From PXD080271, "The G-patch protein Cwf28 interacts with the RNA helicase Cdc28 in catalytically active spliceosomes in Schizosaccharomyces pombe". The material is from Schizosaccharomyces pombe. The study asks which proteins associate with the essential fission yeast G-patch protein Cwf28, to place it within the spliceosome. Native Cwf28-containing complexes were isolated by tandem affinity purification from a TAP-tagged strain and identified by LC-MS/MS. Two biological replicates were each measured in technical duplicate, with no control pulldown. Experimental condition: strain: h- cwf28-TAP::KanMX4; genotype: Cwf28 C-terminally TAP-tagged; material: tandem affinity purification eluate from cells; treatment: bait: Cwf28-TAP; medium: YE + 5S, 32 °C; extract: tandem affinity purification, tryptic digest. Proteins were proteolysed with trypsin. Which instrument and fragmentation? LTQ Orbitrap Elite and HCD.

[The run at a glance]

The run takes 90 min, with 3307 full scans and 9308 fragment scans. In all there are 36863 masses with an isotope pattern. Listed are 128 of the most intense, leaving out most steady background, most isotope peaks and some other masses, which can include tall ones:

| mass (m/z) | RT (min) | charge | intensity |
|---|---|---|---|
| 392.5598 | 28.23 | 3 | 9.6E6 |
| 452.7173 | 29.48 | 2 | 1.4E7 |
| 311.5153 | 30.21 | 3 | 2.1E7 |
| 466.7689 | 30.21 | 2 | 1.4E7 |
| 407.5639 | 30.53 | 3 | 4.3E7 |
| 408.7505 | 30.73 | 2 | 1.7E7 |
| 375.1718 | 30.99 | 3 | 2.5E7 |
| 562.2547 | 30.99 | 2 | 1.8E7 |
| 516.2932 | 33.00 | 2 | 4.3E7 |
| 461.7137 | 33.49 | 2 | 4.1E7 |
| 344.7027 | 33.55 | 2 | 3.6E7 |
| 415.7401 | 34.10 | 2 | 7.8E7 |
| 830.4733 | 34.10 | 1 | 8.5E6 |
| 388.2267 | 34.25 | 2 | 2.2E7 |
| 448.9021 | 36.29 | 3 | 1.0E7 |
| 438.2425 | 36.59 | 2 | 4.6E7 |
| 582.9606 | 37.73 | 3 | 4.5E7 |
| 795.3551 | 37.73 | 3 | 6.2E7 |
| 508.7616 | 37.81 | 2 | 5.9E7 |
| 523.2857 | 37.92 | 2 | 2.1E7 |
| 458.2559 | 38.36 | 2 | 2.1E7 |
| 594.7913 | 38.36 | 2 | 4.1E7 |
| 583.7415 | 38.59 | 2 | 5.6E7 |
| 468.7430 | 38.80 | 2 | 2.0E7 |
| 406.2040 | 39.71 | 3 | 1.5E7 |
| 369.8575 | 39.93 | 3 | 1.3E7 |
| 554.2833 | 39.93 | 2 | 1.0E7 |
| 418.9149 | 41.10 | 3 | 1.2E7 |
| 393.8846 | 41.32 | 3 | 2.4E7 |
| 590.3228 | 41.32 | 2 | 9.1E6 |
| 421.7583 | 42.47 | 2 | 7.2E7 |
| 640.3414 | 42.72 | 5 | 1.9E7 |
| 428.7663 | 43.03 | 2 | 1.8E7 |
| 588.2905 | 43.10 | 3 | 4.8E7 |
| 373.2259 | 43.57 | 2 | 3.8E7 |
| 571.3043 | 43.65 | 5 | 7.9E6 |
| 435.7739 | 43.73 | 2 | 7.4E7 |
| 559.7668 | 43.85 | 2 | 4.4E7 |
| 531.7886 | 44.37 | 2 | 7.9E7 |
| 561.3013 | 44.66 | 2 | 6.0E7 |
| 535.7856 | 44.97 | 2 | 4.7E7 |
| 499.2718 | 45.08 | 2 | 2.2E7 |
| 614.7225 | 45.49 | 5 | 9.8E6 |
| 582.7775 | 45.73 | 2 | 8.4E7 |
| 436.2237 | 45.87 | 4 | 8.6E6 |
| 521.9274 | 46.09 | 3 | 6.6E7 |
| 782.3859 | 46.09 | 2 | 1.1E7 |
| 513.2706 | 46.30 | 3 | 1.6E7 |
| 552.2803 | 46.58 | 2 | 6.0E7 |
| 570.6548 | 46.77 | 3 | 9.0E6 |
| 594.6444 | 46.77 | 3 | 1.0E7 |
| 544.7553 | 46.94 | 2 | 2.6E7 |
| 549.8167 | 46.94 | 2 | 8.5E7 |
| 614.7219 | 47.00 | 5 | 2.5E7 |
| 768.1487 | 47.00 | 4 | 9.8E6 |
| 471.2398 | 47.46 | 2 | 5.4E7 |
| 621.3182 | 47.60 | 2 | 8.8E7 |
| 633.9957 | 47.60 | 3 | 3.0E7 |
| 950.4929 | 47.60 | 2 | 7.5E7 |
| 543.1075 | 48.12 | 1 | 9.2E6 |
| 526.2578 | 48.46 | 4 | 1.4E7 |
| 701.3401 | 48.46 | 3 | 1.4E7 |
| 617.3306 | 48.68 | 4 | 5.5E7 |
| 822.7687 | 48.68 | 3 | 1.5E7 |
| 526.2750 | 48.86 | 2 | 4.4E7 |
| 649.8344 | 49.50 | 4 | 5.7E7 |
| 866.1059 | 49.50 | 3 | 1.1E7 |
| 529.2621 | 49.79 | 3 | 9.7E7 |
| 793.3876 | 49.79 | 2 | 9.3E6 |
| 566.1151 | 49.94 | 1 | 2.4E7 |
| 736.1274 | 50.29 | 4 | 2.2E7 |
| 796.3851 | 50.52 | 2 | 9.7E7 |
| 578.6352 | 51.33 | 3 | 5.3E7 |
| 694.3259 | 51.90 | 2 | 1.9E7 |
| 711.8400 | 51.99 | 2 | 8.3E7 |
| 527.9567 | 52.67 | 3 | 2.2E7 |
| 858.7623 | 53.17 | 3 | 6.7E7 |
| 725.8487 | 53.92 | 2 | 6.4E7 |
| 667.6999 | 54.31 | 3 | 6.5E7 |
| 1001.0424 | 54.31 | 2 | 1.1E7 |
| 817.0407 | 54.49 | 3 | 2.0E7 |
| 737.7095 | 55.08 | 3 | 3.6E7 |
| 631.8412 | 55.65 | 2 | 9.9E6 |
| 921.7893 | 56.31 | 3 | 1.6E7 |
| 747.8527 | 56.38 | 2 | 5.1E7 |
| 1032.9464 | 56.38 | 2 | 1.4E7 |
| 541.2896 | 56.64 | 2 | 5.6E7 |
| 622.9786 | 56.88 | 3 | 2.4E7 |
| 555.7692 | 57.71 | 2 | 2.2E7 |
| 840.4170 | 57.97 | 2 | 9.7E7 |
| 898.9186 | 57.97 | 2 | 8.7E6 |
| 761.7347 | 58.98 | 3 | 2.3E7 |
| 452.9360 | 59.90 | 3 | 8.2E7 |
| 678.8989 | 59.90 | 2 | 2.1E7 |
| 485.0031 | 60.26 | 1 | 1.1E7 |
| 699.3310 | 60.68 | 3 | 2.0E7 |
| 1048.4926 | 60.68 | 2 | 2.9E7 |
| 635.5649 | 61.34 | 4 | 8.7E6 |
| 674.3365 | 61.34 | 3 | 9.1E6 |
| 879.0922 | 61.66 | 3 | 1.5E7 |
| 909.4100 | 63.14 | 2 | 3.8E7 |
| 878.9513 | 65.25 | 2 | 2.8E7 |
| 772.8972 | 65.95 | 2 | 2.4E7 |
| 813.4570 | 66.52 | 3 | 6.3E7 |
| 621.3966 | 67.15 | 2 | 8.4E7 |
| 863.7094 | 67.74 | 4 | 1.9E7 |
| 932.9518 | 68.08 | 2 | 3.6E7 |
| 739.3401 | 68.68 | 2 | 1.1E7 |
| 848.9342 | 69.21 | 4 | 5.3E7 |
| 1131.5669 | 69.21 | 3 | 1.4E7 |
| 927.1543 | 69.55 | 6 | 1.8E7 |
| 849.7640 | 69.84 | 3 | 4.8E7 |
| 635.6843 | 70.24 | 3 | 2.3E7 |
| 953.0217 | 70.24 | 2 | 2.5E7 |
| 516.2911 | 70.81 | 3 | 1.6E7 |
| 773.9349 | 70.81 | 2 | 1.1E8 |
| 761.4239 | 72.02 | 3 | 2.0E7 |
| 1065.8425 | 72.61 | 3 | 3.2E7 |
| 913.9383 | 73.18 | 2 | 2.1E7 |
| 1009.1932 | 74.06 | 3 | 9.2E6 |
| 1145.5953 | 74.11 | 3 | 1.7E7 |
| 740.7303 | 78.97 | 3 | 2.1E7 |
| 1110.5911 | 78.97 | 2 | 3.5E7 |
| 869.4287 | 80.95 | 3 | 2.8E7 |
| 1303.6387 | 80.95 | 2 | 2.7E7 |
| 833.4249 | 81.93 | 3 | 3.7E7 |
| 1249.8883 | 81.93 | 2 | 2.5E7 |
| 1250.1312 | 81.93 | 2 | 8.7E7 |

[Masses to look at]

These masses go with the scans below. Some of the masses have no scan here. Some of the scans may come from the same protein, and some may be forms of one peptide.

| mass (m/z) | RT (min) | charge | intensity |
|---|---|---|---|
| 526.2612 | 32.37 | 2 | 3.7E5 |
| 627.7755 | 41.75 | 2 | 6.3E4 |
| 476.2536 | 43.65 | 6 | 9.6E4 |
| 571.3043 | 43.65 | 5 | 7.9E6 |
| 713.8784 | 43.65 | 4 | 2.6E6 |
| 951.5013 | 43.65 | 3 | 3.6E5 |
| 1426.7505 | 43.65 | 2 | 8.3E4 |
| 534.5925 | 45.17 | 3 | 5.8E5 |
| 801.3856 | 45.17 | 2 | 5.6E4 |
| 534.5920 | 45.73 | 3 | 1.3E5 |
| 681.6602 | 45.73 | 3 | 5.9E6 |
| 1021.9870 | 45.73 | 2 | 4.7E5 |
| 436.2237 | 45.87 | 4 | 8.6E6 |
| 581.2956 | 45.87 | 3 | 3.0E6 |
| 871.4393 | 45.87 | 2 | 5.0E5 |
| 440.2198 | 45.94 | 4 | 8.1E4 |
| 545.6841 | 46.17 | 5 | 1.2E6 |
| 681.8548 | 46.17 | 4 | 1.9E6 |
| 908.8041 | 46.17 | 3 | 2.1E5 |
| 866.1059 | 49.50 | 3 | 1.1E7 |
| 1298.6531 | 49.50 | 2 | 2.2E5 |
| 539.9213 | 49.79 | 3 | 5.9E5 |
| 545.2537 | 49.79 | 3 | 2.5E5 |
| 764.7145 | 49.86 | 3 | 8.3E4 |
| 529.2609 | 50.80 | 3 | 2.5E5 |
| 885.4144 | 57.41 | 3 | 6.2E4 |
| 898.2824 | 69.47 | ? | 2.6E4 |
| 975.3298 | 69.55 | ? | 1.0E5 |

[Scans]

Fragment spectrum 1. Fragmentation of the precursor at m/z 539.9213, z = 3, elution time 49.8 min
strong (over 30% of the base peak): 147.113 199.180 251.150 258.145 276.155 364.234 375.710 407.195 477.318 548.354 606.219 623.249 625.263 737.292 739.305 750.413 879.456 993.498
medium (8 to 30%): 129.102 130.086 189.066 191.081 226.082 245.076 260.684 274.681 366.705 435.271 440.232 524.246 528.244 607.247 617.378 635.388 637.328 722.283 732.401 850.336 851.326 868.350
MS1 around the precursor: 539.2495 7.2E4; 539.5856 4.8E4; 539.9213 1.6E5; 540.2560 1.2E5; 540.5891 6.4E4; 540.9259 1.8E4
Interpretation: IIHIASDENW(+31.99)MEK
Confidence in the match: 90%
Protein: Pre-mRNA-splicing factor cwf28 (cwf28, O43031)
Ions assigned: 129.10: y1-H2O+, 130.09: y1-NH3+, 147.11: y1+, 199.18: a2+, 245.08: int. DE, 251.15: int. IH, 258.15: y2-H2O+, 274.68: b5++, 276.16: y2+, 364.23: b3+, 366.71: b7-H2O++, 375.71: b7++, 407.20: y3+, 435.27: int. IHIA, 440.23: b8++, 477.32: b4+, 548.35: b5+, 617.38: b6-H2O+, 625.26: y4+, 635.39: b6+, 722.28: y5-NH3+, 732.40: b7-H2O+, 739.31: y5+, 750.41: b7+, 850.34: y6-H2O+, 851.33: y6-NH3+, 868.35: y6+, 879.46: b8+, 993.50: b9+

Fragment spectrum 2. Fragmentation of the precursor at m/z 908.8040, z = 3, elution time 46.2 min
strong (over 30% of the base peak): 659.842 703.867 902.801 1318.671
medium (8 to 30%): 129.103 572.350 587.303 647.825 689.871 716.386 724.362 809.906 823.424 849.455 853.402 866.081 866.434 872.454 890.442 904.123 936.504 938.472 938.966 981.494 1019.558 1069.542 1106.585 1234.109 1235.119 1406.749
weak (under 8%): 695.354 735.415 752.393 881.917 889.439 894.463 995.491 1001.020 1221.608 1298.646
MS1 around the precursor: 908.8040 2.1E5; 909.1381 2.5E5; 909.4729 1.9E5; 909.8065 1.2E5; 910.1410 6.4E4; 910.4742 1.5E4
Interpretation: KETEVHEKPSQLPDSGLNYGLNIR
Confidence in the match: 99%
Protein: Pre-mRNA-splicing factor cwf28 (cwf28, O43031)
Ions assigned: 572.35: y5+, 587.30: b5+, 659.84: y12++, 695.35: b12-NH3++, 703.87: b12++, 716.39: y13++, 724.36: b6+, 735.42: y6+, 752.39: b13++, 809.91: b14++, 849.46: y7+, 853.40: b7+, 872.45: y16++, 881.92: b16++, 902.80: prec-H2O+++, 936.50: y17++, 938.47: b17++, 938.97: b17++ iso1, 981.49: b8+, 995.49: b18++, 1001.02: y18++, 1019.56: y9+, 1069.54: y19++, 1106.59: y10+, 1221.61: y11+, 1234.11: y22++, 1298.65: y23++, 1318.67: y12+

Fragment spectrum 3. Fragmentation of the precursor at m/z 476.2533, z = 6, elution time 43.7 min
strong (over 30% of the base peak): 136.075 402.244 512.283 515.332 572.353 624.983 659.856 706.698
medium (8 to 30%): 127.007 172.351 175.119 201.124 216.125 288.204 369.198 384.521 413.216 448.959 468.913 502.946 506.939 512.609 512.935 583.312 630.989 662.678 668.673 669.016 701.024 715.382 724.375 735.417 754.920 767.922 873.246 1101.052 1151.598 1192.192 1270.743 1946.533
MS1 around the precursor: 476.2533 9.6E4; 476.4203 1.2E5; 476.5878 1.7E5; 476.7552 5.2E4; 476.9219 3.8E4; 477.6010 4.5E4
Compared with scan 2, this peptide measures about 128.09 Da heavier. Shared peaks include scan 2's y5+ and y6+. Moved by the same mass, divided by the ion's charge: scan 2's b12++ to 767.92 (b13++ here).
Interpretation: KKETEVHEKPSQLPDSGLNYGLNIR
Confidence in the match: 90%
Protein: Pre-mRNA-splicing factor cwf28 (cwf28, O43031)
Ions assigned: 136.08: imm(Y), 175.12: y1+, 288.20: y2+, 402.24: y3+, 512.28: b13+++, 515.33: y4+, 572.35: y5+, 630.99: b17+++, 668.67: b18+++, 706.70: b19+++, 735.42: y6+, 767.92: b13++

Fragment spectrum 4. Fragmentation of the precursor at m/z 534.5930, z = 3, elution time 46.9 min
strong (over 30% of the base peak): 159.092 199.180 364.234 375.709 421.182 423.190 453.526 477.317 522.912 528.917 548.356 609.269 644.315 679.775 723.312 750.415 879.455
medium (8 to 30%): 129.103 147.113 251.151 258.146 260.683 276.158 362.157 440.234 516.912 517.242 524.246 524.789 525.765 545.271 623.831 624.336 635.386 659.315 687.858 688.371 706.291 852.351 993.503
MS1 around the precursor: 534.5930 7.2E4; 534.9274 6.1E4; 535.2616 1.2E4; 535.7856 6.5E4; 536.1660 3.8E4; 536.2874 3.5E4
Relative to scan 1, this peptide measures about 15.98 Da lighter. Shared peaks include scan 1's b6+, b7+, b7++, b8+, b8++, b9+, y1+ and y2+. Shifted by that mass: that scan's y4+ to 609.27, y5+ to 723.31, y6+ to 852.35.
Interpretation: IIHIASDENWM(+15.99)EK
Confidence in the match: 99%
Protein: Pre-mRNA-splicing factor cwf28 (cwf28, O43031)
Ions assigned: 129.10: y1-H2O+, 147.11: y1+, 159.09: imm(W), 199.18: a2+, 251.15: int. IH, 258.15: y2-H2O+, 276.16: y2+, 362.16: y5++, 364.23: b3+, 375.71: b7++, 423.19: y3+, 440.23: b8++, 477.32: b4+, 528.92: prec-NH3+++, 545.27: y4-CH4SO+, 548.36: b5+, 609.27: y4+, 635.39: b6+, 659.32: y5-CH4SO+, 706.29: y5-NH3+, 723.31: y5+, 750.42: b7+, 852.35: y6+, 879.46: b8+, 993.50: b9+

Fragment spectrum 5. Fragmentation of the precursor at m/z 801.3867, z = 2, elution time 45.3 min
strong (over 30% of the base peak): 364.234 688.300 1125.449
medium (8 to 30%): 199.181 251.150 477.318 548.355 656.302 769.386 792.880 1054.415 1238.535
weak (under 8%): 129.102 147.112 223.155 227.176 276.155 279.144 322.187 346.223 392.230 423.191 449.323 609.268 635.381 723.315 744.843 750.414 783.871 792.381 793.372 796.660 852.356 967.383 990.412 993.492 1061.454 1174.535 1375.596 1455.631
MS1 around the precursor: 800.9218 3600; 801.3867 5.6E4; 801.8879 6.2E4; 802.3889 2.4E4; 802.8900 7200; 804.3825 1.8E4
The same neutral mass as scan 4, at another charge, but 2 min earlier. Recurring here: scan 4's b7+, b9+, y1+, y2+, y3+, y4+, y5+ and y6+.
Interpretation: IIHIASDENWM(+15.99)EK
Confidence in the match: 99%
Protein: Pre-mRNA-splicing factor cwf28 (cwf28, O43031)
Ions assigned: 129.10: y1-H2O+, 147.11: y1+, 199.18: a2+, 223.16: int. IH-CO, 227.18: b2+, 251.15: int. IH, 276.16: y2+, 322.19: int. HIA, 346.22: b3-H2O+, 364.23: b3+, 423.19: y3+, 449.32: a4+, 477.32: b4+, 548.36: b5+, 609.27: y4+, 635.38: b6+, 656.30: y11-CH4SO++, 688.30: y11++, 723.32: y5+, 744.84: y12++, 750.41: b7+, 769.39: prec-CH4SO++, 792.38: prec-H2O++, 792.88: prec-H2O++ iso1, 852.36: y6+, 967.38: y7+, 990.41: y8-CH4SO+, 993.49: b9+, 1054.42: y8+, 1061.45: y9-CH4SO+, 1125.45: y9+, 1174.54: y10-CH4SO+, 1238.54: y10+, 1375.60: y11+

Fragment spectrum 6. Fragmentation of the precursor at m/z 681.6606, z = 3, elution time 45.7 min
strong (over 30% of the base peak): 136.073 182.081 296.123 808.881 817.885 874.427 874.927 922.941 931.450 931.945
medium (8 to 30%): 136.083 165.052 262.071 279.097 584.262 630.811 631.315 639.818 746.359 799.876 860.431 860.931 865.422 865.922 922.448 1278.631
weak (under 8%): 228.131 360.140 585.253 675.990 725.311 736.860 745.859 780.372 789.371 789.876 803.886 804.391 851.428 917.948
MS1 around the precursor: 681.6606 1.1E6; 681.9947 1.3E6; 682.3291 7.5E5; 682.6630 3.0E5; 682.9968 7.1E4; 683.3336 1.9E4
Interpretation: ETEVHEKPSQLPDSGLNY
Confidence in the match: 90%
Protein: Pre-mRNA-splicing factor cwf28 (cwf28, O43031)
Ions assigned: 182.08: y1+, 279.10: y2-NH3+, 296.12: y2+, 360.14: b3+, 630.81: b11-H2O++, 631.32: b11-H2O++ iso1, 639.82: b11++, 675.99: prec-NH3+++, 725.31: b6+, 736.86: b13-H2O++, 745.86: b13++, 746.36: b13++ iso1, 780.37: b14-H2O++, 789.37: b14++, 789.88: b14++ iso1, 808.88: b15-H2O++, 817.89: b15++, 865.42: b16-H2O++, 865.92: b16-NH3++, 874.43: b16++, 874.93: b16++ iso1, 922.45: b17-H2O++, 922.94: b17-NH3++, 931.45: b17++, 931.95: b17++ iso1, 1278.63: b11+

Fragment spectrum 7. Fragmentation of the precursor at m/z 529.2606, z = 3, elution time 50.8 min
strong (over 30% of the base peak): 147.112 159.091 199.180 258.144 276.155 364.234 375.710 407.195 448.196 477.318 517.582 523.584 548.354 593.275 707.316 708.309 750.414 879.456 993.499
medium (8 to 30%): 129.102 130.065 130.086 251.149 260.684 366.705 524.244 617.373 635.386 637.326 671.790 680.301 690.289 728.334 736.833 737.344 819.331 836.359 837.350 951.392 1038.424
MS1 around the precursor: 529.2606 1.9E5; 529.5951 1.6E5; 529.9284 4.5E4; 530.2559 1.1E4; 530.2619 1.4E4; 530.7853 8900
Against scan 4, the neutral mass is about 16.00 Da lighter. Recurring here: that scan's b5+, b6+, b7+, b7++, b8+, b9+, y1+ and y2+. Moved by the same mass: that scan's y3+ to 407.20, y4+ to 593.28, y5+ to 707.32, y6+ to 836.36.
Interpretation: IIHIASDENWMEK
Confidence in the match: 99%
Protein: Pre-mRNA-splicing factor cwf28 (cwf28, O43031)
Ions assigned: 129.10: y1-H2O+, 130.09: y1-NH3+, 147.11: y1+, 159.09: imm(W), 199.18: a2+, 251.15: int. IH, 258.14: y2-H2O+, 276.16: y2+, 364.23: b3+, 366.71: b7-H2O++, 375.71: b7++, 407.20: y3+, 477.32: b4+, 523.58: prec-NH3+++, 548.35: b5+, 593.28: y4+, 617.37: b6-H2O+, 635.39: b6+, 671.79: y11-NH3++, 680.30: y11++, 690.29: y5-NH3+, 707.32: y5+, 728.33: y12-NH3++, 750.41: b7+, 819.33: y6-NH3+, 836.36: y6+, 879.46: b8+, 951.39: y7+, 993.50: b9+, 1038.42: y8+

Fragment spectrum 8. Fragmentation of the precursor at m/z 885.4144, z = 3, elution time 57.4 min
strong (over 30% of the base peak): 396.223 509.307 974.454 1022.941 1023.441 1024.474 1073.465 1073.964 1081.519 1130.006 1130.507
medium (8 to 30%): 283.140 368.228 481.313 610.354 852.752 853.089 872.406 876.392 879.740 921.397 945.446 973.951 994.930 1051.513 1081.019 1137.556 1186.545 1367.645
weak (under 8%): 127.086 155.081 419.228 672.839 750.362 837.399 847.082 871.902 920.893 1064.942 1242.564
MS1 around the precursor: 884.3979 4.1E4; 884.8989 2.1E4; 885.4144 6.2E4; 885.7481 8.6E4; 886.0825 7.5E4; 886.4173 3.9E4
Interpretation: GPQLITGFS(+79.97)AEEGVHYQNETIQR
Confidence in the match: 85%
Protein: Pre-mRNA-splicing factor cwf28 (cwf28, O43031)
Ions assigned: 127.09: a2+, 155.08: b2+, 283.14: b3+, 368.23: a4+, 396.22: b4+, 419.23: int. ITGF, 481.31: a5+, 509.31: b5+, 610.35: b6+, 672.84: y11++, 837.40: y14++, 852.75: prec-H3PO4+++, 853.09: prec-H3PO4+++ iso1, 871.90: y15-H3PO4++, 872.41: y15-H3PO4++ iso1, 879.74: prec-NH3+++, 920.89: y15++, 921.40: y15++ iso1, 945.45: y16-H3PO4++, 973.95: y17-H3PO4++, 974.45: y17-H3PO4++ iso1, 1022.94: y17++, 1023.44: y17++ iso1, 1024.47: y18-H3PO4++, 1051.51: y8+, 1064.94: y18-NH3++, 1073.47: y18++, 1073.96: y18++ iso1, 1081.02: y19-H3PO4++, 1081.52: y19-H3PO4++ iso1, 1130.01: y19++, 1130.51: y19++ iso1, 1137.56: y20-H3PO4++, 1186.55: y20++

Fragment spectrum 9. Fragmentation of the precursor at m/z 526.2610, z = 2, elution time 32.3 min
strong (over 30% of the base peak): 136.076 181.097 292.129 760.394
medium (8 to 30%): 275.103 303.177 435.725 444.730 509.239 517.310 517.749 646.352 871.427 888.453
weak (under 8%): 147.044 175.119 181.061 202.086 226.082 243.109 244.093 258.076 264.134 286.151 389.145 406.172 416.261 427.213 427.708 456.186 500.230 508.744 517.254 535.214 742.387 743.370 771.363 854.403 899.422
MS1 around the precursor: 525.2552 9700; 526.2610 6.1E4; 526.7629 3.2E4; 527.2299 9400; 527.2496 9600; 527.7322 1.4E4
Interpretation: YQNETIQR
Confidence in the match: 99%
Protein: Pre-mRNA-splicing factor cwf28 (cwf28, O43031)
Ions assigned: 136.08: imm(Y), 175.12: y1+, 226.08: int. NE-H2O, 243.11: int. QN, 244.09: int. NE, 264.13: a2+, 275.10: b2-NH3+, 286.15: y2-NH3+, 292.13: b2+, 303.18: y2+, 389.15: b3-NH3+, 406.17: b3+, 416.26: y3+, 435.73: y7-H2O++, 444.73: y7++, 517.25: prec-H2O++, 517.31: y4+, 517.75: prec-NH3++, 535.21: b4+, 646.35: y5+, 742.39: y6-H2O+, 743.37: y6-NH3+, 760.39: y6+, 871.43: y7-NH3+, 888.45: y7+

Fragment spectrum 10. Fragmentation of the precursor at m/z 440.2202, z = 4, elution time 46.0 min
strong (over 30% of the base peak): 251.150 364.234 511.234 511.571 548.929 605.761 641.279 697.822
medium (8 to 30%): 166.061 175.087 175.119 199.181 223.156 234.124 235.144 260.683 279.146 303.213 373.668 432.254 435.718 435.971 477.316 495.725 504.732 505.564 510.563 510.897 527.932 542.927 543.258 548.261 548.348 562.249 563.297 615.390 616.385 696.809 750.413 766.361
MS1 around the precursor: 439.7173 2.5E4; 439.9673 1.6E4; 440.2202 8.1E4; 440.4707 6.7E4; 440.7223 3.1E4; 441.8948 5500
Relative to scan 5, the neutral mass is about 156.09 Da heavier. Shared peaks include that scan's b3+, b4+, b5+ and b7+. Shifted by that mass, divided by the ion's charge: scan 5's y1+ to 303.21 (y2+ here), y2+ to 432.25 (y3+ here), y11++ to 766.36 (y12++ here).
Interpretation: IIHIASDENWM(+15.99)EKR
Confidence in the match: 75%
Competing matches: IIHIASDENW(+15.99)MEKR, probability 20%
The fragments leave the site open.
Protein: Pre-mRNA-splicing factor cwf28 (cwf28, O43031)
Ions assigned under the best match: 175.12: y1+, 199.18: a2+, 223.16: int. IH-CO, 251.15: int. IH, 303.21: y2+, 364.23: b3+, 432.25: y3+, 435.72: prec-H2O++++, 435.97: prec-NH3++++, 477.32: b4+, 495.73: y7-H2O++, 504.73: y7++, 511.23: y12+++, 511.57: y12+++ iso1, 548.35: b5+, 548.93: y13+++, 562.25: y8++, 605.76: y9++, 641.28: y10++, 697.82: y11++, 750.41: b7+, 766.36: y12++

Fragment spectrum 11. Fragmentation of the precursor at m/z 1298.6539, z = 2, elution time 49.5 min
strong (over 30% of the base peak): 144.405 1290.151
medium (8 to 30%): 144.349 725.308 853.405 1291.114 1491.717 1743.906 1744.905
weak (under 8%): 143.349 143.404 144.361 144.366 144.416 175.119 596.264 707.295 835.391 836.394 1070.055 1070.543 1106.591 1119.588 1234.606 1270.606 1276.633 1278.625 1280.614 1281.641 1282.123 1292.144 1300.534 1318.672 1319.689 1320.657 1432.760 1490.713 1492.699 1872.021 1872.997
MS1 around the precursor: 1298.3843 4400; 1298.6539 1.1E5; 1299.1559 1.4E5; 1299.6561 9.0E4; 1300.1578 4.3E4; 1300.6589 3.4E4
Relative to scan 2, this peptide measures about 128.10 Da lighter. Shared peaks include that scan's y10+ and y12+. Shifted by that mass: scan 2's b6+ to 596.26 (b5+ here), b7+ to 725.31 (b6+ here), b8+ to 853.41 (b7+ here).
Interpretation: ETEVHEKPSQLPDSGLNYGLNIR
Confidence in the match: 90%
Protein: Pre-mRNA-splicing factor cwf28 (cwf28, O43031)
Ions assigned: 175.12: y1+, 596.26: b5+, 707.30: b6-H2O+, 725.31: b6+, 835.39: b7-H2O+, 853.41: b7+, 1106.59: y10+, 1278.63: b11+, 1290.15: prec-NH3++, 1318.67: y12+, 1490.71: b13+, 1491.72: b13+ iso1, 1743.91: y16+, 1872.02: y17+

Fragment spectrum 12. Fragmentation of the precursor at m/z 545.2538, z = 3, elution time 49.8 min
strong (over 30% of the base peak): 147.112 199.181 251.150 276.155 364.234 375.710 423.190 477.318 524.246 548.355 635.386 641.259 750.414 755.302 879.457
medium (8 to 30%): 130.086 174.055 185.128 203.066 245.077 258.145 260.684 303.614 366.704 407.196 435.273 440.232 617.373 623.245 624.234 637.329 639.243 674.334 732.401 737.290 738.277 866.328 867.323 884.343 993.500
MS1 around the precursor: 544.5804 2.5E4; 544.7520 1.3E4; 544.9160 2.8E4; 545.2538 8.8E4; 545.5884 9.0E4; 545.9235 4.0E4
Against scan 1, this peptide measures about 16.00 Da heavier. The peaks in common include scan 1's b6+, b7+, b7++, b8+, b8++, b9+, y1+ and y2+. Shifted by that mass: that scan's y3+ to 423.19, y4+ to 641.26, y5+ to 755.30, y6+ to 884.34.
Interpretation: IIHIASDENW(+31.99)M(+15.99)EK
Confidence in the match: 90%
Protein: Pre-mRNA-splicing factor cwf28 (cwf28, O43031)
Ions assigned: 130.09: y1-NH3+, 147.11: y1+, 185.13: int. IA, 199.18: a2+, 203.07: int. SD, 245.08: int. DE, 251.15: int. IH, 258.15: y2-H2O+, 276.16: y2+, 364.23: b3+, 366.70: b7-H2O++, 375.71: b7++, 423.19: y3+, 435.27: int. IHIA, 440.23: b8++, 477.32: b4+, 548.36: b5+, 617.37: b6-H2O+, 623.25: y4-H2O+, 624.23: y4-NH3+, 635.39: b6+, 641.26: y4+, 732.40: b7-H2O+, 737.29: y5-H2O+, 738.28: y5-NH3+, 750.41: b7+, 755.30: y5+, 866.33: y6-H2O+, 867.32: y6-NH3+, 879.46: b8+, 884.34: y6+, 993.50: b9+

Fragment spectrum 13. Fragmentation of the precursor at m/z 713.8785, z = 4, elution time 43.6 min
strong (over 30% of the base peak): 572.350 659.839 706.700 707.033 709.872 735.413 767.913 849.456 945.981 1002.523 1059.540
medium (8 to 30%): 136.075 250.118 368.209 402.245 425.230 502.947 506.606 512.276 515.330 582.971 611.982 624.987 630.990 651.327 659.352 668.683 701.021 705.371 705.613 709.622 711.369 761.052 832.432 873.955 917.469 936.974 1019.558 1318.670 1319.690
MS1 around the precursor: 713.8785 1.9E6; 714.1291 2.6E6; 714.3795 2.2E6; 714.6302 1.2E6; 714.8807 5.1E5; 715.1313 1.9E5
The same neutral mass as scan 3, at another charge and at about the same time. Recurring here: scan 3's b13+++, b17+++, b18+++, b19+++, y3+, y4+, y5+ and y6+.
Interpretation: KKETEVHEKPSQLPDSGLNYGLNIR
Confidence in the match: 90%
Protein: Pre-mRNA-splicing factor cwf28 (cwf28, O43031)
Ions assigned: 136.08: imm(Y), 368.21: y6++, 402.25: y3+, 425.23: y7++, 512.28: b13+++, 515.33: y4+, 572.35: y5+, 582.97: b15+++, 611.98: b16+++, 630.99: b17+++, 651.33: y12-NH3++, 659.84: y12++, 668.68: b18+++, 706.70: b19+++, 707.03: b19+++ iso1, 709.62: prec-NH3++++, 709.87: prec-NH3++++ iso1, 711.37: b12++, 735.41: y6+, 761.05: b20+++, 767.91: b13++, 832.43: y7-NH3+, 849.46: y7+, 873.96: b15++, 917.47: b16++, 936.97: b17-H2O++, 945.98: b17++, 1002.52: b18++, 1019.56: y9+, 1059.54: b19++, 1318.67: y12+

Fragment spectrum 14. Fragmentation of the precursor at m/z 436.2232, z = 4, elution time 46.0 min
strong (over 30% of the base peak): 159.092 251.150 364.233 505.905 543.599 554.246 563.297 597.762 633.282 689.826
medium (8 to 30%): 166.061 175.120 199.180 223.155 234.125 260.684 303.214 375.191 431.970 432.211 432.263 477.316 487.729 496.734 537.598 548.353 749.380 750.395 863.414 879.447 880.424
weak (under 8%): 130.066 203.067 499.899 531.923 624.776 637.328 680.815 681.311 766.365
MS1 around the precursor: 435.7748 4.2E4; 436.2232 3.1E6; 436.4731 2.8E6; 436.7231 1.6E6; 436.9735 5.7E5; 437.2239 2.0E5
Against scan 7, the neutral mass is about 156.10 Da heavier. Shared peaks include that scan's b3+, b4+, b5+ and b8+. Shifted by that mass: that scan's y1+ to 303.21 (y2+ here), y3+ to 563.30 (y4+ here), y4+ to 749.38 (y5+ here), y5+ to 863.41 (y6+ here).
Interpretation: IIHIASDENWMEKR
Confidence in the match: 99%
Protein: Pre-mRNA-splicing factor cwf28 (cwf28, O43031)
Ions assigned: 159.09: imm(W), 175.12: y1+, 199.18: a2+, 203.07: int. SD, 223.16: int. IH-CO, 251.15: int. IH, 303.21: y2+, 364.23: b3+, 375.19: y5++, 431.97: prec-NH3++++, 432.21: y6++, 477.32: b4+, 487.73: y7-H2O++, 496.73: y7++, 505.91: y12+++, 543.60: y13+++, 548.35: b5+, 554.25: y8++, 563.30: y4+, 597.76: y9++, 633.28: y10++, 680.82: y11-H2O++, 681.31: y11-NH3++, 689.83: y11++, 749.38: y5+, 863.41: y6+, 879.45: b8+

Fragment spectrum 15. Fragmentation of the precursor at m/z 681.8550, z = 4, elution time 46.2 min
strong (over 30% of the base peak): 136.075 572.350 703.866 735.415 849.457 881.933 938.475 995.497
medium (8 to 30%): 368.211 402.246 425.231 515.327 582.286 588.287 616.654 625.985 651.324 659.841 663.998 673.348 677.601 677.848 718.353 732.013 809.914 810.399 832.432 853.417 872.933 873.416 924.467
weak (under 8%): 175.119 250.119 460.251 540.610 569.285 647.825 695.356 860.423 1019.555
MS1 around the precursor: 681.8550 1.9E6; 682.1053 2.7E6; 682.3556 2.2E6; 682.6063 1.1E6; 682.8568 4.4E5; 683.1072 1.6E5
Same neutral mass as scan 2, in a different charge state and at about the same time. Shared peaks include scan 2's b16++, b17++, b18++, y5+, y6+, y7+, y9+ and y12++.
Interpretation: KETEVHEKPSQLPDSGLNYGLNIR
Confidence in the match: 90%
Protein: Pre-mRNA-splicing factor cwf28 (cwf28, O43031)
Ions assigned: 136.08: imm(Y), 175.12: y1+, 368.21: y6++, 402.25: y3+, 425.23: y7++, 515.33: y4+, 569.29: b15+++, 572.35: y5+, 588.29: b16+++, 625.99: b17+++, 651.32: y12-NH3++, 659.84: y12++, 664.00: b18+++, 677.60: prec-NH3++++, 677.85: prec-NH3++++ iso1, 695.36: b12-NH3++, 703.87: b12++, 718.35: b19+++, 735.42: y6+, 809.91: b14++, 832.43: y7-NH3+, 849.46: y7+, 872.93: b16-H2O++, 873.42: b16-NH3++, 881.93: b16++, 938.48: b17++, 995.50: b18++, 1019.56: y9+

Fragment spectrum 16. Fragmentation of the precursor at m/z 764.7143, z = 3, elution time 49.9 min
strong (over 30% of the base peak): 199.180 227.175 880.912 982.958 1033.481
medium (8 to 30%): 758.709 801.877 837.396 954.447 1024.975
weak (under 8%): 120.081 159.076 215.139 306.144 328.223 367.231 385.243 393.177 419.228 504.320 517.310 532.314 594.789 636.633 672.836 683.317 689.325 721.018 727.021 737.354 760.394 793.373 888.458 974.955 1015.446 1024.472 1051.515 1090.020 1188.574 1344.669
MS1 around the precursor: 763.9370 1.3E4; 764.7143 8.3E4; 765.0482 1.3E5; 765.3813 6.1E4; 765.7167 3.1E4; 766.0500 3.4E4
Relative to scan 9, the neutral mass is about 1240.61 Da heavier. The peaks in common include that scan's y4+, y6+ and y7+.
Interpretation: LITGFSAEEGVHYQNETIQR
Confidence in the match: 99%
Protein: Pre-mRNA-splicing factor cwf28 (cwf28, O43031)
Ions assigned: 120.08: imm(F), 159.08: int. TG, 199.18: a2+, 215.14: int. IT, 227.18: b2+, 306.14: int. TGF, 328.22: b3+, 367.23: b4-H2O+, 385.24: b4+, 393.18: int. TGFS, 419.23: int. ITGF, 504.32: a5+, 517.31: y4+, 532.31: b5+, 594.79: y9++, 672.84: y11++, 689.33: y18+++, 727.02: y19+++, 737.35: y12++, 758.71: prec-H2O+++, 760.39: y6+, 793.37: y13-NH3++, 801.88: y13++, 837.40: y14++, 880.91: y15++, 888.46: y7+, 954.45: y16++, 982.96: y17++, 1024.47: y18-H2O++, 1024.98: y18-NH3++, 1033.48: y18++, 1051.52: y8+, 1090.02: y19++, 1188.57: y9+, 1344.67: y11+

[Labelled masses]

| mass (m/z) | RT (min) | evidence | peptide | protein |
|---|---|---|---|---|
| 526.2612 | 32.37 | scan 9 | YQNETIQR | cwf28 |
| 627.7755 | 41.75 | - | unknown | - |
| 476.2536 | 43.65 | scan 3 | KKETEVHEKPSQLPDSGLNYGLNIR | cwf28 |
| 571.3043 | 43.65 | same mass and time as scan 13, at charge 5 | KKETEVHEKPSQLPDSGLNYGLNIR | cwf28 |
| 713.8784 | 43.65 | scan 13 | KKETEVHEKPSQLPDSGLNYGLNIR | cwf28 |
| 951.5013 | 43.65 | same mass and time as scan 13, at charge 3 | KKETEVHEKPSQLPDSGLNYGLNIR | cwf28 |
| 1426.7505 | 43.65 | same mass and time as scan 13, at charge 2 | KKETEVHEKPSQLPDSGLNYGLNIR | cwf28 |
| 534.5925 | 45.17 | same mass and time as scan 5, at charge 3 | IIHIASDENWM(+15.99)EK | cwf28 |
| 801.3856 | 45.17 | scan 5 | IIHIASDENWM(+15.99)EK | cwf28 |
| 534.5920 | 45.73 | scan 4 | IIHIASDENWM(+15.99)EK | cwf28 |
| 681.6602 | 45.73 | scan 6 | ETEVHEKPSQLPDSGLNY | cwf28 |
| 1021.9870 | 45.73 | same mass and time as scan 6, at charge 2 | ETEVHEKPSQLPDSGLNY | cwf28 |
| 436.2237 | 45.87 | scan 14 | IIHIASDENWMEKR | cwf28 |
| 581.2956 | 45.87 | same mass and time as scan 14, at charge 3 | IIHIASDENWMEKR | cwf28 |
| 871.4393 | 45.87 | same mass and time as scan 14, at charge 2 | IIHIASDENWMEKR | cwf28 |
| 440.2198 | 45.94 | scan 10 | IIHIASDENWM(+15.99)EKR (site uncertain) | cwf28 |
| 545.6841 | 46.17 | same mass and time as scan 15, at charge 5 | KETEVHEKPSQLPDSGLNYGLNIR | cwf28 |
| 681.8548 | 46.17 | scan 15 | KETEVHEKPSQLPDSGLNYGLNIR | cwf28 |
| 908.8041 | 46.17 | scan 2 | KETEVHEKPSQLPDSGLNYGLNIR | cwf28 |
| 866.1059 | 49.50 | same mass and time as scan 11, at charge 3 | ETEVHEKPSQLPDSGLNYGLNIR | cwf28 |
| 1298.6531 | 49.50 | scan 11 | ETEVHEKPSQLPDSGLNYGLNIR | cwf28 |
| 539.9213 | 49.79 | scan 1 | IIHIASDENW(+31.99)MEK | cwf28 |
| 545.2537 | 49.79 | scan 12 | IIHIASDENW(+31.99)M(+15.99)EK | cwf28 |
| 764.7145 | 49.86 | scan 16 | LITGFSAEEGVHYQNETIQR | cwf28 |
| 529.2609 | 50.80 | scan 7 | IIHIASDENWMEK | cwf28 |
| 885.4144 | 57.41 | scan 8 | GPQLITGFS(+79.97)AEEGVHYQNETIQR | cwf28 |
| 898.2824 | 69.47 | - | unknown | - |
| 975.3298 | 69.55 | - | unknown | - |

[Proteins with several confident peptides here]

- Scans 1, 2, 3, 4, 5, 6, 7, 8, 9, 10, 11, 12, 13, 14, 15 and 16: 9 peptides of Pre-mRNA-splicing factor cwf28 (cwf28, O43031). These scans cover residues 23-45, 55-68 and 74-98 of its 381 residues.